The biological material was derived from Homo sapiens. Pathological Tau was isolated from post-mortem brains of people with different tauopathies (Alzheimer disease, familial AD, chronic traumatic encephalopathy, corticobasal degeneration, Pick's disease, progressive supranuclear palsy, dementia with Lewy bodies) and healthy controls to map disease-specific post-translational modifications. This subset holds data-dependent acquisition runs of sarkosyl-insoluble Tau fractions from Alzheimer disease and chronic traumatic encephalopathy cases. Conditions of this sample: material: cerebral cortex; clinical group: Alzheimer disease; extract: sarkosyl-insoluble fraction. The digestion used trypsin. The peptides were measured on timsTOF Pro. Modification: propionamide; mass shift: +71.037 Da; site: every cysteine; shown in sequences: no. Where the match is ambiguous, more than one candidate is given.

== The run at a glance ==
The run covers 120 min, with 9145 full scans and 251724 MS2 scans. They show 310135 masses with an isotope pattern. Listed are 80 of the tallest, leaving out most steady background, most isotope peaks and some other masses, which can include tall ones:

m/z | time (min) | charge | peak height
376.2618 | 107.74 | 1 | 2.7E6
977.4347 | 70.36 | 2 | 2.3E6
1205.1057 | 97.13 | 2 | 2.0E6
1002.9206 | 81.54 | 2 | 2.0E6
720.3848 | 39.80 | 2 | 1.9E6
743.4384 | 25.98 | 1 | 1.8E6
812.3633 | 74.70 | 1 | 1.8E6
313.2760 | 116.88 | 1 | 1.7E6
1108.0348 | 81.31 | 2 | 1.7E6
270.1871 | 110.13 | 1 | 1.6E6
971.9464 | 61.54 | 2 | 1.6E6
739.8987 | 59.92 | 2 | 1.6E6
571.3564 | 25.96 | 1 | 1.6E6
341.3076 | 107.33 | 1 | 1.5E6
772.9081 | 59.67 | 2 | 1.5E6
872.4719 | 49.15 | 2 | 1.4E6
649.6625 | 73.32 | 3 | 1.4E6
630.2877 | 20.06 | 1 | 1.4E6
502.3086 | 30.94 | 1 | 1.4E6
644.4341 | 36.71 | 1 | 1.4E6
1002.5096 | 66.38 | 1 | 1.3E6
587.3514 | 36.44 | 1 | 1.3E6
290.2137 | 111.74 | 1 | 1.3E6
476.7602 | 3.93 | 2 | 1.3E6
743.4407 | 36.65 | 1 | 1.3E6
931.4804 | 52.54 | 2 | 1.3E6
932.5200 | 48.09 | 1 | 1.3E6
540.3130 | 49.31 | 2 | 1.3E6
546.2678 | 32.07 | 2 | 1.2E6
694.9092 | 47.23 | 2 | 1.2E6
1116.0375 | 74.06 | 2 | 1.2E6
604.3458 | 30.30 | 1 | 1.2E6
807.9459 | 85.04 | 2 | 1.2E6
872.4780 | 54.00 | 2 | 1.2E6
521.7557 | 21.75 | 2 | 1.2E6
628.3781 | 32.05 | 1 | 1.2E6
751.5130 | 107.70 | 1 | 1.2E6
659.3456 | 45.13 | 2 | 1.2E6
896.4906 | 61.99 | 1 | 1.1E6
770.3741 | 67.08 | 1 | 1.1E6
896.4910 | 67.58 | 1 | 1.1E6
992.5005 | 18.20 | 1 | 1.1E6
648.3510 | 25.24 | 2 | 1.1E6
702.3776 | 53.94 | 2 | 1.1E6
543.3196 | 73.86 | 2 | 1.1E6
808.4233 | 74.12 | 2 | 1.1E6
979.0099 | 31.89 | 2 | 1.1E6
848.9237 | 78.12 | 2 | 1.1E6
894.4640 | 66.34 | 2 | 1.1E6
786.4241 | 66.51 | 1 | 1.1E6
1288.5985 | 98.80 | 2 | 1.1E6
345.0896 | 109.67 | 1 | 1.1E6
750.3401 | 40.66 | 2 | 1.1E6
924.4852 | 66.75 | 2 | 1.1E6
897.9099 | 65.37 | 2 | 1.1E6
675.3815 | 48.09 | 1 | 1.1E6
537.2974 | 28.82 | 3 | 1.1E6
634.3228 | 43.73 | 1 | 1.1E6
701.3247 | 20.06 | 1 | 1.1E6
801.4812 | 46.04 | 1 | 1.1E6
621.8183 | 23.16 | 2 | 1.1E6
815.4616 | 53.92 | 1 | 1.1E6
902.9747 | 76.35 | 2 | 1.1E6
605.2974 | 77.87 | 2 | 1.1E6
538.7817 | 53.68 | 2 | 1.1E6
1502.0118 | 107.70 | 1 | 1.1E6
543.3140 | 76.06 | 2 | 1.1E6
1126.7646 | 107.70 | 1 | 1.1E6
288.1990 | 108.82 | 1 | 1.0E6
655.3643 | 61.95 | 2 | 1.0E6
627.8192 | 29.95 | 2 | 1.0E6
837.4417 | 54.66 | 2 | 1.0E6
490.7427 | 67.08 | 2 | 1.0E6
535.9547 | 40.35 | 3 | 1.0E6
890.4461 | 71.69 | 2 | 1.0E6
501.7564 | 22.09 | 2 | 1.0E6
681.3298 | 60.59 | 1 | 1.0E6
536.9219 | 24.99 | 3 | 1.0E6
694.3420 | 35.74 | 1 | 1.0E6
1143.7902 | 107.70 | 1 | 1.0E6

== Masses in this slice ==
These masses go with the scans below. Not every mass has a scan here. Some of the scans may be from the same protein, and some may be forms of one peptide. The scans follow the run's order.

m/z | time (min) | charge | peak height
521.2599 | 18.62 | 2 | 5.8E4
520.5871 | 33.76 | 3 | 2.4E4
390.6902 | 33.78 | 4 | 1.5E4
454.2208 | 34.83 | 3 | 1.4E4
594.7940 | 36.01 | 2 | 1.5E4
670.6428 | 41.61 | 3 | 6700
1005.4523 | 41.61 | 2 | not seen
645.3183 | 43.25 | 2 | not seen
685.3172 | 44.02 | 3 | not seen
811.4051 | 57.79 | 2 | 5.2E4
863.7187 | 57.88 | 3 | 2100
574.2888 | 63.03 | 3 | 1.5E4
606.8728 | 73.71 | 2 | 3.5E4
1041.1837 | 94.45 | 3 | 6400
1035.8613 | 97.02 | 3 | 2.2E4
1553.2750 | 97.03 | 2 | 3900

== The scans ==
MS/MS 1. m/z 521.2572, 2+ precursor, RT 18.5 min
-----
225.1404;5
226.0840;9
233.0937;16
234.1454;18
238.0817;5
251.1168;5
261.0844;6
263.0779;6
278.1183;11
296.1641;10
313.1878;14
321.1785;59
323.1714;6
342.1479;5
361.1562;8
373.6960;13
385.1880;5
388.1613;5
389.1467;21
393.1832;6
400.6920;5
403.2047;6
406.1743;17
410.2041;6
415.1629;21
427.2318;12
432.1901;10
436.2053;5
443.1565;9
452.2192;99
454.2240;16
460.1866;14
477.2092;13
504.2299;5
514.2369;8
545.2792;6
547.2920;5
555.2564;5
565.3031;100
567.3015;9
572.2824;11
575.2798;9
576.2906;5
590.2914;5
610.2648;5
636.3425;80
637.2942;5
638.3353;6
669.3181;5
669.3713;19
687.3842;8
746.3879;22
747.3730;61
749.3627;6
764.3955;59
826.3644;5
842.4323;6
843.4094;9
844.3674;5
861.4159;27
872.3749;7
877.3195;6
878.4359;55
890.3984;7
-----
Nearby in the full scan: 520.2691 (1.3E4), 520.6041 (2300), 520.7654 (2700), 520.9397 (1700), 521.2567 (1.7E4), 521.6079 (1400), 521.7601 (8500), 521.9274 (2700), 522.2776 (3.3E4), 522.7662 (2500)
Assignments:
234.1454 → y2
261.0844 → b2-NH3
278.1183 → b2
313.1878 → internal-QAI
321.1785 → y3
373.6960 → y7-H2O++
388.1613 → b3-H2O
389.1467 → b3-NH3
403.2047 → internal-AIMS
406.1743 → b3
427.2318 → internal-NQAI
452.2192 → y4
460.1866 → b4-NH3
477.2092 → b4
547.2920 → y5-H2O
565.3031 → y5
572.2824 → b5-H2O
590.2914 → b5
636.3425 → y6
746.3879 → y7-H2O
747.3730 → y7-NH3
764.3955 → y7
861.4159 → y8-NH3
878.4359 → y8
Candidate peptides:
1. YNQAIMSSK [99%]

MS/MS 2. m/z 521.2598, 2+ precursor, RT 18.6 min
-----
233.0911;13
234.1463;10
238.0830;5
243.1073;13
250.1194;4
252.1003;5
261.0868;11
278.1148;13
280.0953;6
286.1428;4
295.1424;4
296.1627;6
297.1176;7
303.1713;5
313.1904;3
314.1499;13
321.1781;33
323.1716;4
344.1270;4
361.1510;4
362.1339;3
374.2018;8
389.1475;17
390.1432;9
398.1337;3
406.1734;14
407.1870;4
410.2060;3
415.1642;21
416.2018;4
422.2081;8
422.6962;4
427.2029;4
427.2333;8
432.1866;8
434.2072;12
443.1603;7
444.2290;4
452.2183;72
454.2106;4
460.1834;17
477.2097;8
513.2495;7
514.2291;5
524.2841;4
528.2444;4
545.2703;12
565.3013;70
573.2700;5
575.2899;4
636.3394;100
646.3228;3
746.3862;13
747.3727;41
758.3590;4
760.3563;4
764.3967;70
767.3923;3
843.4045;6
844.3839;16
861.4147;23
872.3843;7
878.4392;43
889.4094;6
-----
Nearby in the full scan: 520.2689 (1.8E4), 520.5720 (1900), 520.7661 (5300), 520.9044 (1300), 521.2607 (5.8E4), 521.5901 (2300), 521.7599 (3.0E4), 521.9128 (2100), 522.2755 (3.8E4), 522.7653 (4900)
Same precursor as scan 1 and at about the same time. Shared peaks include that scan's b4, y2, y3, y4, y5, y6, y7 and y8.
Assignments:
234.1463 → y2
243.1073 → internal-NQ
250.1194 → a2
261.0868 → b2-NH3
278.1148 → b2
303.1713 → y3-H2O
313.1904 → internal-QAI
321.1781 → y3
389.1475 → b3-NH3
406.1734 → b3
427.2333 → internal-NQAI
434.2072 → y4-H2O
444.2290 → internal-QAIM
452.2183 → y4
460.1834 → b4-NH3
477.2097 → b4
565.3013 → y5
573.2700 → b5-NH3
636.3394 → y6
746.3862 → y7-H2O
747.3727 → y7-NH3
764.3967 → y7
861.4147 → y8-NH3
878.4392 → y8
Candidate peptides:
1. YNQAIMSSK [99%]

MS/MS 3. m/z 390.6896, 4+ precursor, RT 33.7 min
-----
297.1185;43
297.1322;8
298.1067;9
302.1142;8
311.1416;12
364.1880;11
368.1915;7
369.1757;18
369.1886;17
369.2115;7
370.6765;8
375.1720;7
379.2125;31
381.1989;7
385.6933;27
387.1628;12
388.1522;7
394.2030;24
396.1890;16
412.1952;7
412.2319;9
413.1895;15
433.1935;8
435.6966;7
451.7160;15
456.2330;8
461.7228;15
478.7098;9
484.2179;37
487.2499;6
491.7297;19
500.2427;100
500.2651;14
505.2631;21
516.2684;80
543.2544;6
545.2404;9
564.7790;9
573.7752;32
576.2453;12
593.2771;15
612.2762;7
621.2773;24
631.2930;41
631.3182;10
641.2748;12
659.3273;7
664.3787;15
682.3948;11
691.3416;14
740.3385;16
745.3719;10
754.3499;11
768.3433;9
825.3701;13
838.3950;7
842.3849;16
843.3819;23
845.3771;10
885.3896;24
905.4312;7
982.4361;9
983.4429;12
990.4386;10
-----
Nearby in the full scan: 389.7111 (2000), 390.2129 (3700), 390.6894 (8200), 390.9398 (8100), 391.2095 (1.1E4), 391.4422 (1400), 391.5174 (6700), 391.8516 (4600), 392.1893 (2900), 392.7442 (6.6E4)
Assignments:
297.1185 → b3-H2O
298.1067 → b3-NH3
369.1886 → internal-PDR
379.2125 → y3
385.6933 → y6-NH3++
387.1628 → internal-DRD
394.2030 → y6++
396.1890 → b4-H2O
451.7160 → y7++
484.2179 → internal-PDRD
491.7297 → y8-NH3++
500.2427 → y8++
516.2684 → y4
543.2544 → b5-H2O
573.7752 → y9++
621.2773 → internal-PDRDH
631.2930 → y5
768.3433 → internal-PDRDHF
885.3896 → y7-NH3
Candidate peptides:
1. QADVFPDRDHFGR [99%]

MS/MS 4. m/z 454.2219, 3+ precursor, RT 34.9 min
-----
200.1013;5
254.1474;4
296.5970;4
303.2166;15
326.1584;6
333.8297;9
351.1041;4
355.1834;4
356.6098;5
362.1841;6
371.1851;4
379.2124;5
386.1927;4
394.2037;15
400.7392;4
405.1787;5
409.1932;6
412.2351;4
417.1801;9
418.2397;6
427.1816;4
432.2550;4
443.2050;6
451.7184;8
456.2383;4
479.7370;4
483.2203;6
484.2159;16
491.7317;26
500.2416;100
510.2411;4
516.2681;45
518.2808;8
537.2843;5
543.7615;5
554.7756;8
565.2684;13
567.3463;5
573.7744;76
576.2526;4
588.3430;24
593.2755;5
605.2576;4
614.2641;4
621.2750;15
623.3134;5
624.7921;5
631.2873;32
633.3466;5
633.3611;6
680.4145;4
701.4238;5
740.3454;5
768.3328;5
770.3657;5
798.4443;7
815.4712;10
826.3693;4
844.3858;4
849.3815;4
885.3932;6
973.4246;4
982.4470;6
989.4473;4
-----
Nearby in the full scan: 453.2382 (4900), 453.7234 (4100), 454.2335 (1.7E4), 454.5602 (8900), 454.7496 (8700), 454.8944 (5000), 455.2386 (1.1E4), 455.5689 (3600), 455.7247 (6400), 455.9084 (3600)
Against scan 3, this peptide measures about 199.09 Da lighter. The peaks in common include scan 3's y3, y4, y5, y6++, y7++, y8++ and y9++.
Assignments:
333.8297 → y8+++
362.1841 → y3-NH3
379.2124 → y3
394.2037 → y6++
409.1932 → internal-RDH
443.2050 → y7-NH3++
451.7184 → y7++
483.2203 → b8-NH3++
484.2159 → internal-PDRD
491.7317 → b8++
500.2416 → y8++
516.2681 → y4
565.2684 → y9-NH3++
573.7744 → y9++
614.2641 → y5-NH3
621.2750 → internal-PDRDH
623.3134 → y10++
631.2873 → y5
770.3657 → y6-NH3
885.3932 → y7-NH3
982.4470 → b8
Candidate peptides:
1. DVFPDRDHFGR [99%]

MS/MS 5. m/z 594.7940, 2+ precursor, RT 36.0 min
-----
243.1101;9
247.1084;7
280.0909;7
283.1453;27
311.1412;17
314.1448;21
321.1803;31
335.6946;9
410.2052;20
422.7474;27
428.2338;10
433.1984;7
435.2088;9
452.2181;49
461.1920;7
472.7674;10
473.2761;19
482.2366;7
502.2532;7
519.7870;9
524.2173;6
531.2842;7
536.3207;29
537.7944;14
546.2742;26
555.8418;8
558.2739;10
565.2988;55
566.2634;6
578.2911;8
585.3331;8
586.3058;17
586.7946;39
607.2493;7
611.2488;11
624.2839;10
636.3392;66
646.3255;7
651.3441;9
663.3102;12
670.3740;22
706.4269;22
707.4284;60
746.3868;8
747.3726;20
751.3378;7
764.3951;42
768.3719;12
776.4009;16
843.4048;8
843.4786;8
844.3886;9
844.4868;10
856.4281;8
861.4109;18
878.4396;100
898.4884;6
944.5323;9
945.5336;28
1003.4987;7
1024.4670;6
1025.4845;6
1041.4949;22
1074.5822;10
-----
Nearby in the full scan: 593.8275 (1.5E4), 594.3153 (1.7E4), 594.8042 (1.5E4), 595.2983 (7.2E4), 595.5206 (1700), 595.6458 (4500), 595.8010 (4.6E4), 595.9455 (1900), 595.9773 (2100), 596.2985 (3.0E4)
Relative to scan 2, the neutral mass is about 147.07 Da heavier. Recurring here: that scan's y3, y4, y5, y6, y7 and y8. Moved by the same mass: scan 2's b4 to 624.2839 (b5 here).
Assignments:
243.1101 → internal-NQ
283.1453 → a2
311.1412 → b2
314.1448 → internal-NQA
321.1803 → y3
452.2181 → y4
565.2988 → y5
607.2493 → b5-NH3
624.2839 → b5
636.3392 → y6
746.3868 → y7-H2O
747.3726 → y7-NH3
764.3951 → y7
861.4109 → y8-NH3
878.4396 → y8
1024.4670 → b9-H2O
1041.4949 → y9
Candidate peptides:
1. FYNQAIMSSK [99%]

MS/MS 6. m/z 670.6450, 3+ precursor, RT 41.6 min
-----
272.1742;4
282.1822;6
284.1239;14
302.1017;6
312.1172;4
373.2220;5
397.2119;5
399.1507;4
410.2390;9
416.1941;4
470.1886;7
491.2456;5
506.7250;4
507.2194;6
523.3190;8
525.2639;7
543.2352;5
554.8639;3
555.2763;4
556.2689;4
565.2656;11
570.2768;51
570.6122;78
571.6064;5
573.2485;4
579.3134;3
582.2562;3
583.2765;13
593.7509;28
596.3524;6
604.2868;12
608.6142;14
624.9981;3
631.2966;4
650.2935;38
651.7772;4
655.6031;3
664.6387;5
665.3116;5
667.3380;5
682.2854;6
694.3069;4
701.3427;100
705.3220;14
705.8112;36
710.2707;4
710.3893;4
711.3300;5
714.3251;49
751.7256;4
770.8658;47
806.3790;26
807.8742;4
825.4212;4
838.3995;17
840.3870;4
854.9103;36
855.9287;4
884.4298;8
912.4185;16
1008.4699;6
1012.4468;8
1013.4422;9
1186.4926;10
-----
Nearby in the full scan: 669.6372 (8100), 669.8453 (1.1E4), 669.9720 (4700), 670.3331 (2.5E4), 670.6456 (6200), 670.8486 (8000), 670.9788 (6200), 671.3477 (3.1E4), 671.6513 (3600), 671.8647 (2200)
Assignments:
272.1742 → y2
282.1822 → internal-PAL
284.1239 → internal-DPA
302.1017 → b3
373.2220 → y3
397.2119 → internal-DPAL
399.1507 → b4
410.2390 → internal-PALQ
416.1941 → internal-QIC
470.1886 → b5
506.7250 → y8++
555.2763 → a6
565.2656 → b6-H2O
570.2768 → y14+++
570.6122 → y14+++ isotope
583.2765 → b6
593.7509 → y9++
604.2868 → y5
608.6142 → y15+++
650.2935 → y10++
664.6387 → p-H2O+++
694.3069 → b7-NH3
701.3427 → y6
705.3220 → y11-H2O++
705.8112 → y11-NH3++
711.3300 → b7
714.3251 → y11++
770.8658 → y12++
806.3790 → y13++
838.3995 → y7
854.9103 → y14++
912.4185 → y15++
1012.4468 → y8
1013.4422 → y8 isotope
1186.4926 → y9
Candidate peptides:
1. GEDPALQICCHPGCTPR [99%]

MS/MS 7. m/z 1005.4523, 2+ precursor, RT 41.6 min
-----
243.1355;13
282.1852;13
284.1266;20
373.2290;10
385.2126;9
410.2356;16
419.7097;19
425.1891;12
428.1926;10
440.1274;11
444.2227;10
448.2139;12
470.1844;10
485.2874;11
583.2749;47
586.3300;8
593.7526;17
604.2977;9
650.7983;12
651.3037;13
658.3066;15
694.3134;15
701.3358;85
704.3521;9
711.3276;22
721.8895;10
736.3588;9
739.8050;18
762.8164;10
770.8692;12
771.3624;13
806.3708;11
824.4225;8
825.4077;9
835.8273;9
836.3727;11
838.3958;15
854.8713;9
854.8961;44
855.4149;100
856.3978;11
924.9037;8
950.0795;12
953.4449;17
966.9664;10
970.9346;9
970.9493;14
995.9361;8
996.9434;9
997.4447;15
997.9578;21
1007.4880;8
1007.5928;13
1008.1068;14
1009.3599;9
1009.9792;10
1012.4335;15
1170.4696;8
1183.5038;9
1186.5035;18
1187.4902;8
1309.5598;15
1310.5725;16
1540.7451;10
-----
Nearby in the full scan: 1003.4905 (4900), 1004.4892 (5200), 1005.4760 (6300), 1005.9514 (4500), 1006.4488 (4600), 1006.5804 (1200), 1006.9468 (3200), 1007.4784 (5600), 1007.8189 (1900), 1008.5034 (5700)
The same neutral mass as scan 6, at another charge and at about the same time. Shared peaks include that scan's y6, y7, y8, y9, y9++, y12++, y13++ and y14++.
Assignments:
410.2356 → internal-PALQ
470.1844 → b5
583.2749 → b6
593.7526 → y9++
604.2977 → y5
694.3134 → b7-NH3
701.3358 → y6
711.3276 → b7
770.8692 → y12++
806.3708 → y13++
824.4225 → b8
838.3958 → y7
854.8961 → y14++
996.9434 → p-NH3++
997.4447 → p-NH3++ isotope
1012.4335 → y8
1186.5035 → y9
1309.5598 → b11
1310.5725 → b11 isotope
1540.7451 → y12
Candidate peptides:
1. GEDPALQICCHPGCTPR [99%]

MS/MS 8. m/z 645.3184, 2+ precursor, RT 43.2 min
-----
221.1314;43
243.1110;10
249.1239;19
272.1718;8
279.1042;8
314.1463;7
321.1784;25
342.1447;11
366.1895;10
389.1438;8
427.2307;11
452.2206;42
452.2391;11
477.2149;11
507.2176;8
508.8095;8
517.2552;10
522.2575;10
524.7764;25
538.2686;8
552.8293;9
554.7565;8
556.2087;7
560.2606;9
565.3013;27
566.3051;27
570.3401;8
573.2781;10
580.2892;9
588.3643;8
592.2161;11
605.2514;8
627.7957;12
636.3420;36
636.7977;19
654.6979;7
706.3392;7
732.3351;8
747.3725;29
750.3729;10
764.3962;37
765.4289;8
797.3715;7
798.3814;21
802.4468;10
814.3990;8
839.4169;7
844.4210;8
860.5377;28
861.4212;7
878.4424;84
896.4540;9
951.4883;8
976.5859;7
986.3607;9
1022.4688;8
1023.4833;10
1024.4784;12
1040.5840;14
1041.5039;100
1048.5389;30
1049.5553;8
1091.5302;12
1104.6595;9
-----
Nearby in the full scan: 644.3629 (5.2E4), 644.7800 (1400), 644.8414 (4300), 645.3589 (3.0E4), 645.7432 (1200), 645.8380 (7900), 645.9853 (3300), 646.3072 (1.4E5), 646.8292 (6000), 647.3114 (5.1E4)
Against scan 5, this peptide measures about 101.05 Da heavier. Shared peaks include scan 5's y3, y4, y5, y6, y7, y8 and y9.
Assignments:
221.1314 → a2
243.1110 → internal-NQ
249.1239 → b2
314.1463 → internal-NQA
321.1784 → y3
427.2307 → internal-NQAI
452.2206 → y4
565.3013 → y5
636.3420 → y6
636.7977 → p-NH3++
747.3725 → y7-NH3
764.3962 → y7
861.4212 → y8-NH3
878.4424 → y8
1023.4833 → y9-H2O
1024.4784 → y9-NH3
1041.5039 → y9
Candidate peptides:
1. TFYNQAIMSSK [99%]

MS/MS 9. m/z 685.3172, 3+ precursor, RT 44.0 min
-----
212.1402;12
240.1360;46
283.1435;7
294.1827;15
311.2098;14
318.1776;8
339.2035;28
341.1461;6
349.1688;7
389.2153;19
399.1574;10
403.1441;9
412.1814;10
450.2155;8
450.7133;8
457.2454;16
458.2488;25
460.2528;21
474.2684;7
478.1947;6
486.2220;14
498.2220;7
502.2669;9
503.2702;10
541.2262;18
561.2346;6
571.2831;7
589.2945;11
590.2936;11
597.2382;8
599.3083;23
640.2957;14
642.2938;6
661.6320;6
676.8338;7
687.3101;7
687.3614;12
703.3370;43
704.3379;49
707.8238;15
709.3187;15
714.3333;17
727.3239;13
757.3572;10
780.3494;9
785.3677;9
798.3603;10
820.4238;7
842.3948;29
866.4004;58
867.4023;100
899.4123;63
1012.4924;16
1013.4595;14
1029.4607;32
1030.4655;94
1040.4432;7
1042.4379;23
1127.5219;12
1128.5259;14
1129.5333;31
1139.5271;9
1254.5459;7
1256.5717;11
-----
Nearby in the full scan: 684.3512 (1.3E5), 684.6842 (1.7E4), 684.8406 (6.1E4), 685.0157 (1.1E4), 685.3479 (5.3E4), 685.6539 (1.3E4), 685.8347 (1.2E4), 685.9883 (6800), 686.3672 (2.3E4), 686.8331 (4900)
Assignments:
283.1435 → b4
341.1461 → internal-AT(-h2o)GE
349.1688 → y2
403.1441 → internal-SAED
412.1814 → b5
450.2155 → y8++
450.7133 → y8++ isotope
486.2220 → y3
541.2262 → b6
599.3083 → y4
640.2957 → b7
661.6320 → y19+++
707.8238 → y13++
709.3187 → b8-H2O
714.3333 → y5
727.3239 → b8
757.3572 → y14++
780.3494 → b9-H2O
785.3677 → y6
798.3603 → b9
842.3948 → y7
899.4123 → y8
1012.4924 → y9
1042.4379 → b11
1127.5219 → y10
1128.5259 → y10 isotope
1256.5717 → y11
Candidate peptides:
1. AAT(-h2o)GEEVSAEDLGGADLHCR [45%]
2. AATGE(-h2o)EVSAEDLGGADLHCR [25%]
3. AATGEE(-h2o)VSAEDLGGADLHCR [15%]
The site of the modification is ambiguous.

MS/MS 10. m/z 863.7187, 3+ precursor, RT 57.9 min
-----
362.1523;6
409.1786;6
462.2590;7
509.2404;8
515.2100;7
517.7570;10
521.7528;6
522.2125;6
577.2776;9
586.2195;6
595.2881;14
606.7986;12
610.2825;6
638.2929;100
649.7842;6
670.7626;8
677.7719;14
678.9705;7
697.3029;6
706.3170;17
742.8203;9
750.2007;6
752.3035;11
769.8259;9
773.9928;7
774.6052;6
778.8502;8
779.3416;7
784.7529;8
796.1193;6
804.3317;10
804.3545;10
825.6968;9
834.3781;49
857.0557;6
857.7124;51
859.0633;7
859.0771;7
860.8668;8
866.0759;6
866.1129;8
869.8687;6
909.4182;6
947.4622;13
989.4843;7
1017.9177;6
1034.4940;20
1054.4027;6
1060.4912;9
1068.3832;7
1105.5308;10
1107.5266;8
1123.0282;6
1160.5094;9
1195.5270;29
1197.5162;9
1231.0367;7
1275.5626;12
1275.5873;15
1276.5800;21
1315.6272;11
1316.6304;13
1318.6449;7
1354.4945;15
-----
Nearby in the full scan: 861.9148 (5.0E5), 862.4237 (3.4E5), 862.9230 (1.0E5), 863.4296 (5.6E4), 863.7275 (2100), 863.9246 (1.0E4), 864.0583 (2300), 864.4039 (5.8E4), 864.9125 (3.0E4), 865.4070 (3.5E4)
Assignments:
409.1786 → y6-NH3++
509.2404 → y8-NH3++
515.2100 → b5
577.2776 → y4
706.3170 → y5
834.3781 → y6
857.7124 → p-H2O+++
869.8687 → b17-NH3++
947.4622 → y7
1034.4940 → y8
1105.5308 → y9
1195.5270 → y21++
1231.0367 → y22++
1315.6272 → y11-H2O
1316.6304 → y11-H2O isotope
1354.4945 → b13-NH3
Candidate peptides:
1. QAAEDSATEHESDIASLQEDLCR [90%]

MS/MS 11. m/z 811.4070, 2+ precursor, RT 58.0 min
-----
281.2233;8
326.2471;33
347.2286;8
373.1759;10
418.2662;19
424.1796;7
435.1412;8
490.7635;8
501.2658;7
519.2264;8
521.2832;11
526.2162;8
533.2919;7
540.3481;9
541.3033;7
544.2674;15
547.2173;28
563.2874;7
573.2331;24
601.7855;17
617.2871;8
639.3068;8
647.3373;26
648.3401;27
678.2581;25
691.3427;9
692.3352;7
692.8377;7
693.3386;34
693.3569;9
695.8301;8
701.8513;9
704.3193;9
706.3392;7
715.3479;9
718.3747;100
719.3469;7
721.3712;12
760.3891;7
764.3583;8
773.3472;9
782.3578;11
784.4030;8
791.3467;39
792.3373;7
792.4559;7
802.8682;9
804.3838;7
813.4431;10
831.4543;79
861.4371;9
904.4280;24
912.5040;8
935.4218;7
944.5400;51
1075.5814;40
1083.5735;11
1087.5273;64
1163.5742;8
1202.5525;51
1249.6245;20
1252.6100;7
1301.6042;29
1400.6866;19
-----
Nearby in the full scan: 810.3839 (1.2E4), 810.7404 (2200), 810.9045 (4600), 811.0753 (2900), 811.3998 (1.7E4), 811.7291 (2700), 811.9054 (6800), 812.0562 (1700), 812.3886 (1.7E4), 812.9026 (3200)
Assignments:
347.2286 → y3
373.1759 → b4
418.2662 → y4
519.2264 → a5
533.2919 → y5
547.2173 → b5
647.3373 → y6
678.2581 → b6
718.3747 → y7
791.3467 → b7
813.4431 → y8-H2O
831.4543 → y8
904.4280 → b8
944.5400 → y9
1075.5814 → y10
1249.6245 → y11
Candidate peptides:
1. SGVECMIIANDATVK [99%]

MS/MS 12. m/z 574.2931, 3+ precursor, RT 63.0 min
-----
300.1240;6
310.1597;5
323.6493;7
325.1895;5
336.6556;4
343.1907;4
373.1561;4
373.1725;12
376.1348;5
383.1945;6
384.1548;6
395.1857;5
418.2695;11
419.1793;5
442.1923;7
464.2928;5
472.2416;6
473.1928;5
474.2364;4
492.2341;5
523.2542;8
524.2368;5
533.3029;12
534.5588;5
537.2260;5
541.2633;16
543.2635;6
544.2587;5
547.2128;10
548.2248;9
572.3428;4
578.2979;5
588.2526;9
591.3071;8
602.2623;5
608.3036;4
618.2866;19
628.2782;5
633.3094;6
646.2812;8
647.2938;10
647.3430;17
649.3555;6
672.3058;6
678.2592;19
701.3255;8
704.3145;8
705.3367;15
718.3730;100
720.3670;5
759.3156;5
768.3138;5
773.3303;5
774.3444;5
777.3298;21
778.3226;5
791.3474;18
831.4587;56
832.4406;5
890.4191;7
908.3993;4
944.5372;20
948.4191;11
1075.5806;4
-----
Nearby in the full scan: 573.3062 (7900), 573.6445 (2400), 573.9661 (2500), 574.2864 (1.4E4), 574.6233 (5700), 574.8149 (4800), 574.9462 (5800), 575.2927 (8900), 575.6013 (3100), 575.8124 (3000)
Compared with scan 11, this peptide measures about 99.06 Da heavier. Recurring here: scan 11's y4, y5, y6, y7, y8, y9 and y10. Moved by the same mass: that scan's b4 to 472.2416 (b5 here), b5 to 646.2812 (b6 here), b6 to 777.3298 (b7 here), b7 to 890.4191 (b8 here).
Assignments:
325.1895 → b4-H2O
343.1907 → b4
373.1725 → internal-SGVE
418.2695 → y4
419.1793 → internal-CMI
472.2416 → b5
533.3029 → y5
548.2248 → internal-ECMI
628.2782 → b6-H2O
646.2812 → b6
647.3430 → y6
718.3730 → y7
759.3156 → b7-H2O
777.3298 → b7
831.4587 → y8
890.4191 → b8
944.5372 → y9
1075.5806 → y10
Candidate peptides:
1. VSGVECMIIANDATVK [99%]

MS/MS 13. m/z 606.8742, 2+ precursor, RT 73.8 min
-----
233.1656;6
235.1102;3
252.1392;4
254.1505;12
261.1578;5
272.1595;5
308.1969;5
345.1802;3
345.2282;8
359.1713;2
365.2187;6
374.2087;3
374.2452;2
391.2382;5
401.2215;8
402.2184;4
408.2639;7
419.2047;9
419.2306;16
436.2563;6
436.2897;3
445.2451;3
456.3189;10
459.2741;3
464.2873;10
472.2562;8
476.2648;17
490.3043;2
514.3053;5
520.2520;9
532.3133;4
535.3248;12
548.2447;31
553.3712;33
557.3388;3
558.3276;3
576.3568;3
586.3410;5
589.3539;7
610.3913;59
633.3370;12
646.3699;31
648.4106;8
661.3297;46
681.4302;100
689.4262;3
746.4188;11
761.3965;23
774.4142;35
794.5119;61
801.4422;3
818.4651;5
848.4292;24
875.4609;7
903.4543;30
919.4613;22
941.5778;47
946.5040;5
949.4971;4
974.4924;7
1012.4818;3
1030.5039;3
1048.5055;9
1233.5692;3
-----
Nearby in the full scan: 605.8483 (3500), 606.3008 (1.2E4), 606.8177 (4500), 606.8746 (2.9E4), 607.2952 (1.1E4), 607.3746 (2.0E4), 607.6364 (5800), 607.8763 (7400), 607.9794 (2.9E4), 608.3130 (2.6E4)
Assignments:
233.1656 → internal-IF-CO
254.1505 → b3-H2O
261.1578 → internal-IF
272.1595 → b3
308.1969 → internal-PPL
365.2187 → internal-GPPL
374.2452 → internal-IFL
401.2215 → b4-H2O
419.2306 → b4
456.3189 → y4
514.3053 → b5-H2O
532.3133 → b5
553.3712 → y5
610.3913 → y6
681.4302 → y7
794.5119 → y8
941.5778 → y9
Candidate peptides:
1. GTIFLAGPPLVK [99%]

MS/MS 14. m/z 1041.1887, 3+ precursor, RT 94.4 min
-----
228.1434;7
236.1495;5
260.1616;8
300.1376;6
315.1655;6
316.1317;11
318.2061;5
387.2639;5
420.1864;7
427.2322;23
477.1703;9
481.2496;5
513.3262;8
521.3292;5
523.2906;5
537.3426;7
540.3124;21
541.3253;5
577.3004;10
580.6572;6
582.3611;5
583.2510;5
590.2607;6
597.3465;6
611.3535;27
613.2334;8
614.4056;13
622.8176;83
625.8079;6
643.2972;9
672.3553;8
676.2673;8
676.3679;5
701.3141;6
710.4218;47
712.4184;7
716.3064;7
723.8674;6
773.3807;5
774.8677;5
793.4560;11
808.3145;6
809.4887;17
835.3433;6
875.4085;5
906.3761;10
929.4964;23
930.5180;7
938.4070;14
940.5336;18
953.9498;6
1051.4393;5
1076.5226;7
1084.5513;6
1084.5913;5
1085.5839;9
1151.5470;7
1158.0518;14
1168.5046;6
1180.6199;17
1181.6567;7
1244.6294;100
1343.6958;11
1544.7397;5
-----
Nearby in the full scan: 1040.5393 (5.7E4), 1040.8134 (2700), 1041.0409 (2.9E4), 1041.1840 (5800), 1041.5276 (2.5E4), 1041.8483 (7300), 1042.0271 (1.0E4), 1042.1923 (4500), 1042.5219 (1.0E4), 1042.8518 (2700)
Assignments:
316.1317 → internal-PAM(ox)
387.2639 → y3
427.2322 → b4
523.2906 → b5-NH3
540.3124 → b5
611.3535 → b6
614.4056 → y5
622.8176 → y11++
672.3553 → y12++
710.4218 → b7
809.4887 → b8
929.4964 → y8
940.5336 → b9
1076.5226 → y9
1084.5913 → b11
1244.6294 → y11
1343.6958 → y12
1544.7397 → b16
Candidate peptides:
1. NIAQIAVVMGSCTAGGAYVPAM(ox)ADENIIVR [90%]

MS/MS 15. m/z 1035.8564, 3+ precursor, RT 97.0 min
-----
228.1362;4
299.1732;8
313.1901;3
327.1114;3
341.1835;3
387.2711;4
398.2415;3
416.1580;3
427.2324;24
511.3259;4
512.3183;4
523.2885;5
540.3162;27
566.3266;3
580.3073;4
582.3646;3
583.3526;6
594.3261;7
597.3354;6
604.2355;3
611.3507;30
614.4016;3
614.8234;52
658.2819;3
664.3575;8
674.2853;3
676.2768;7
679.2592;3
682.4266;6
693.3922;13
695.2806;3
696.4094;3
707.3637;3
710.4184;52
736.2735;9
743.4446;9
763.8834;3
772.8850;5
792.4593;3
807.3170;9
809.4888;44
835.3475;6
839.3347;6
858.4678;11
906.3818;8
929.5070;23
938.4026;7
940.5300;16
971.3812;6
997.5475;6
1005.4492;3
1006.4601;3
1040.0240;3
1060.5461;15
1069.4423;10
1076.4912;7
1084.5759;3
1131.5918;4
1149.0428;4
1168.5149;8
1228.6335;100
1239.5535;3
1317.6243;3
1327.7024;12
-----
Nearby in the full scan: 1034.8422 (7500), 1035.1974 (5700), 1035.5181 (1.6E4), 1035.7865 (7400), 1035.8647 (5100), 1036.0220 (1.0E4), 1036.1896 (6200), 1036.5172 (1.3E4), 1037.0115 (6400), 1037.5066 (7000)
Compared with scan 14, this peptide measures about 16.00 Da lighter. Shared peaks include scan 14's b6, b7, b8, b9, b11, y3, y5 and y8. Shifted by that mass, divided by the ion's charge: scan 14's y9 to 1060.5461, y11 to 1228.6335, y11++ to 614.8234, y12 to 1327.7024, y12++ to 664.3575.
Assignments:
228.1362 → b2
299.1732 → b3
313.1901 → internal-IAQ
387.2711 → y3
427.2324 → b4
512.3183 → a5
523.2885 → b5-NH3
540.3162 → b5
594.3261 → b6-NH3
611.3507 → b6
614.4016 → y5
614.8234 → y11++
664.3575 → y12++
682.4266 → a7
693.3922 → b7-NH3
710.4184 → b7
743.4446 → y6
772.8850 → y14-NH3++
792.4593 → b8-NH3
809.4888 → b8
858.4678 → y7
929.5070 → y8
940.5300 → b9
997.5475 → b10
1060.5461 → y9
1084.5759 → b11
1131.5918 → y10
1149.0428 → y22++
1228.6335 → y11
1327.7024 → y12
Candidate peptides:
1. NIAQIAVVMGSCTAGGAYVPAMADENIIVR [99%]

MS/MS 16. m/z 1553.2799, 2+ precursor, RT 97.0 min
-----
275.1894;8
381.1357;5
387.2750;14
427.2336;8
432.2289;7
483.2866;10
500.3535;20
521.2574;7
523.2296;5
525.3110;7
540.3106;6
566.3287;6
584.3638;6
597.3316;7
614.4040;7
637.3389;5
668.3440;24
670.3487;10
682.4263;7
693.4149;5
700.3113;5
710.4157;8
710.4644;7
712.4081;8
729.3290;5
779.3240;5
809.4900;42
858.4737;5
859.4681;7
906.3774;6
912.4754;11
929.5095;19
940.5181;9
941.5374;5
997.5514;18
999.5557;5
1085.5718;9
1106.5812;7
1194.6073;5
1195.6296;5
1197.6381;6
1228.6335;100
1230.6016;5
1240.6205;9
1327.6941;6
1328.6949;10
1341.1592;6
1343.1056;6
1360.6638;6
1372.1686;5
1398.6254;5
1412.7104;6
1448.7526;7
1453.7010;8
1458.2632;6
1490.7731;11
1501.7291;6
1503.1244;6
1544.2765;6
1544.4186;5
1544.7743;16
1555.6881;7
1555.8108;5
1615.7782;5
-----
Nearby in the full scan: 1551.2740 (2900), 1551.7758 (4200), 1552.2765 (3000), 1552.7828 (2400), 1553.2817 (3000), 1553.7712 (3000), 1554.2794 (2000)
The same neutral mass as scan 15, at another charge and at about the same time. Shared peaks include that scan's b9, b10, y3, y5, y7, y8, y11 and y12.
Assignments:
387.2750 → y3
427.2336 → b4
500.3535 → y4
540.3106 → b5
614.4040 → y5
682.4263 → a7
710.4157 → b7
809.4900 → b8
858.4737 → y7
912.4754 → y8-NH3
929.5095 → y8
940.5181 → b9
997.5514 → b10
1228.6335 → y11
1240.6205 → b12-H2O
1327.6941 → y12
1412.7104 → b14-H2O
1490.7731 → y13
1544.2765 → p-H2O++
1544.7743 → b16
1615.7782 → b17
Candidate peptides:
1. NIAQIAVVMGSCTAGGAYVPAMADENIIVR [99%]

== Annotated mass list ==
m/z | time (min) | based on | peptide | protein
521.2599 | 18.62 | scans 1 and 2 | YNQAIMSSK | MCCC2
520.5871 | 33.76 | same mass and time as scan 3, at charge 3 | QADVFPDRDHFGR | MCCC2
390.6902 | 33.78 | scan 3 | QADVFPDRDHFGR | MCCC2
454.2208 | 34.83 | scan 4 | DVFPDRDHFGR | MCCC2
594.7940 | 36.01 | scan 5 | FYNQAIMSSK | MCCC2
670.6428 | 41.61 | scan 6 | GEDPALQICCHPGCTPR | ARSA
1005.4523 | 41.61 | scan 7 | GEDPALQICCHPGCTPR | ARSA
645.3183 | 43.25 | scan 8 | TFYNQAIMSSK | MCCC2
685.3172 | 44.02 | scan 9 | AAT(-h2o)GEEVSAEDLGGADLHCR (site uncertain) | MCCC2
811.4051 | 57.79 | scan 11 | SGVECMIIANDATVK | MCCC2
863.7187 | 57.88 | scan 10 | QAAEDSATEHESDIASLQEDLCR | CCDC136
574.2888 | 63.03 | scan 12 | VSGVECMIIANDATVK | MCCC2
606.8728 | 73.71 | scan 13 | GTIFLAGPPLVK | MCCC2
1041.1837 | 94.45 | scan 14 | NIAQIAVVMGSCTAGGAYVPAM(ox)ADENIIVR | MCCC2
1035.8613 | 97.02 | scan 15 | NIAQIAVVMGSCTAGGAYVPAMADENIIVR | MCCC2
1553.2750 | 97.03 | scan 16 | NIAQIAVVMGSCTAGGAYVPAMADENIIVR | MCCC2

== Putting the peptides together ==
- Scans 1, 2, 3, 4, 5, 8, 9, 11, 12, 13, 14, 15 and 16: 10 peptides of Methylcrotonoyl-CoA carboxylase beta chain, mitochondrial (MCCC2, Q9HCC0). These scans cover residues 126-141, 181-234 and 237-268 of its 563 residues.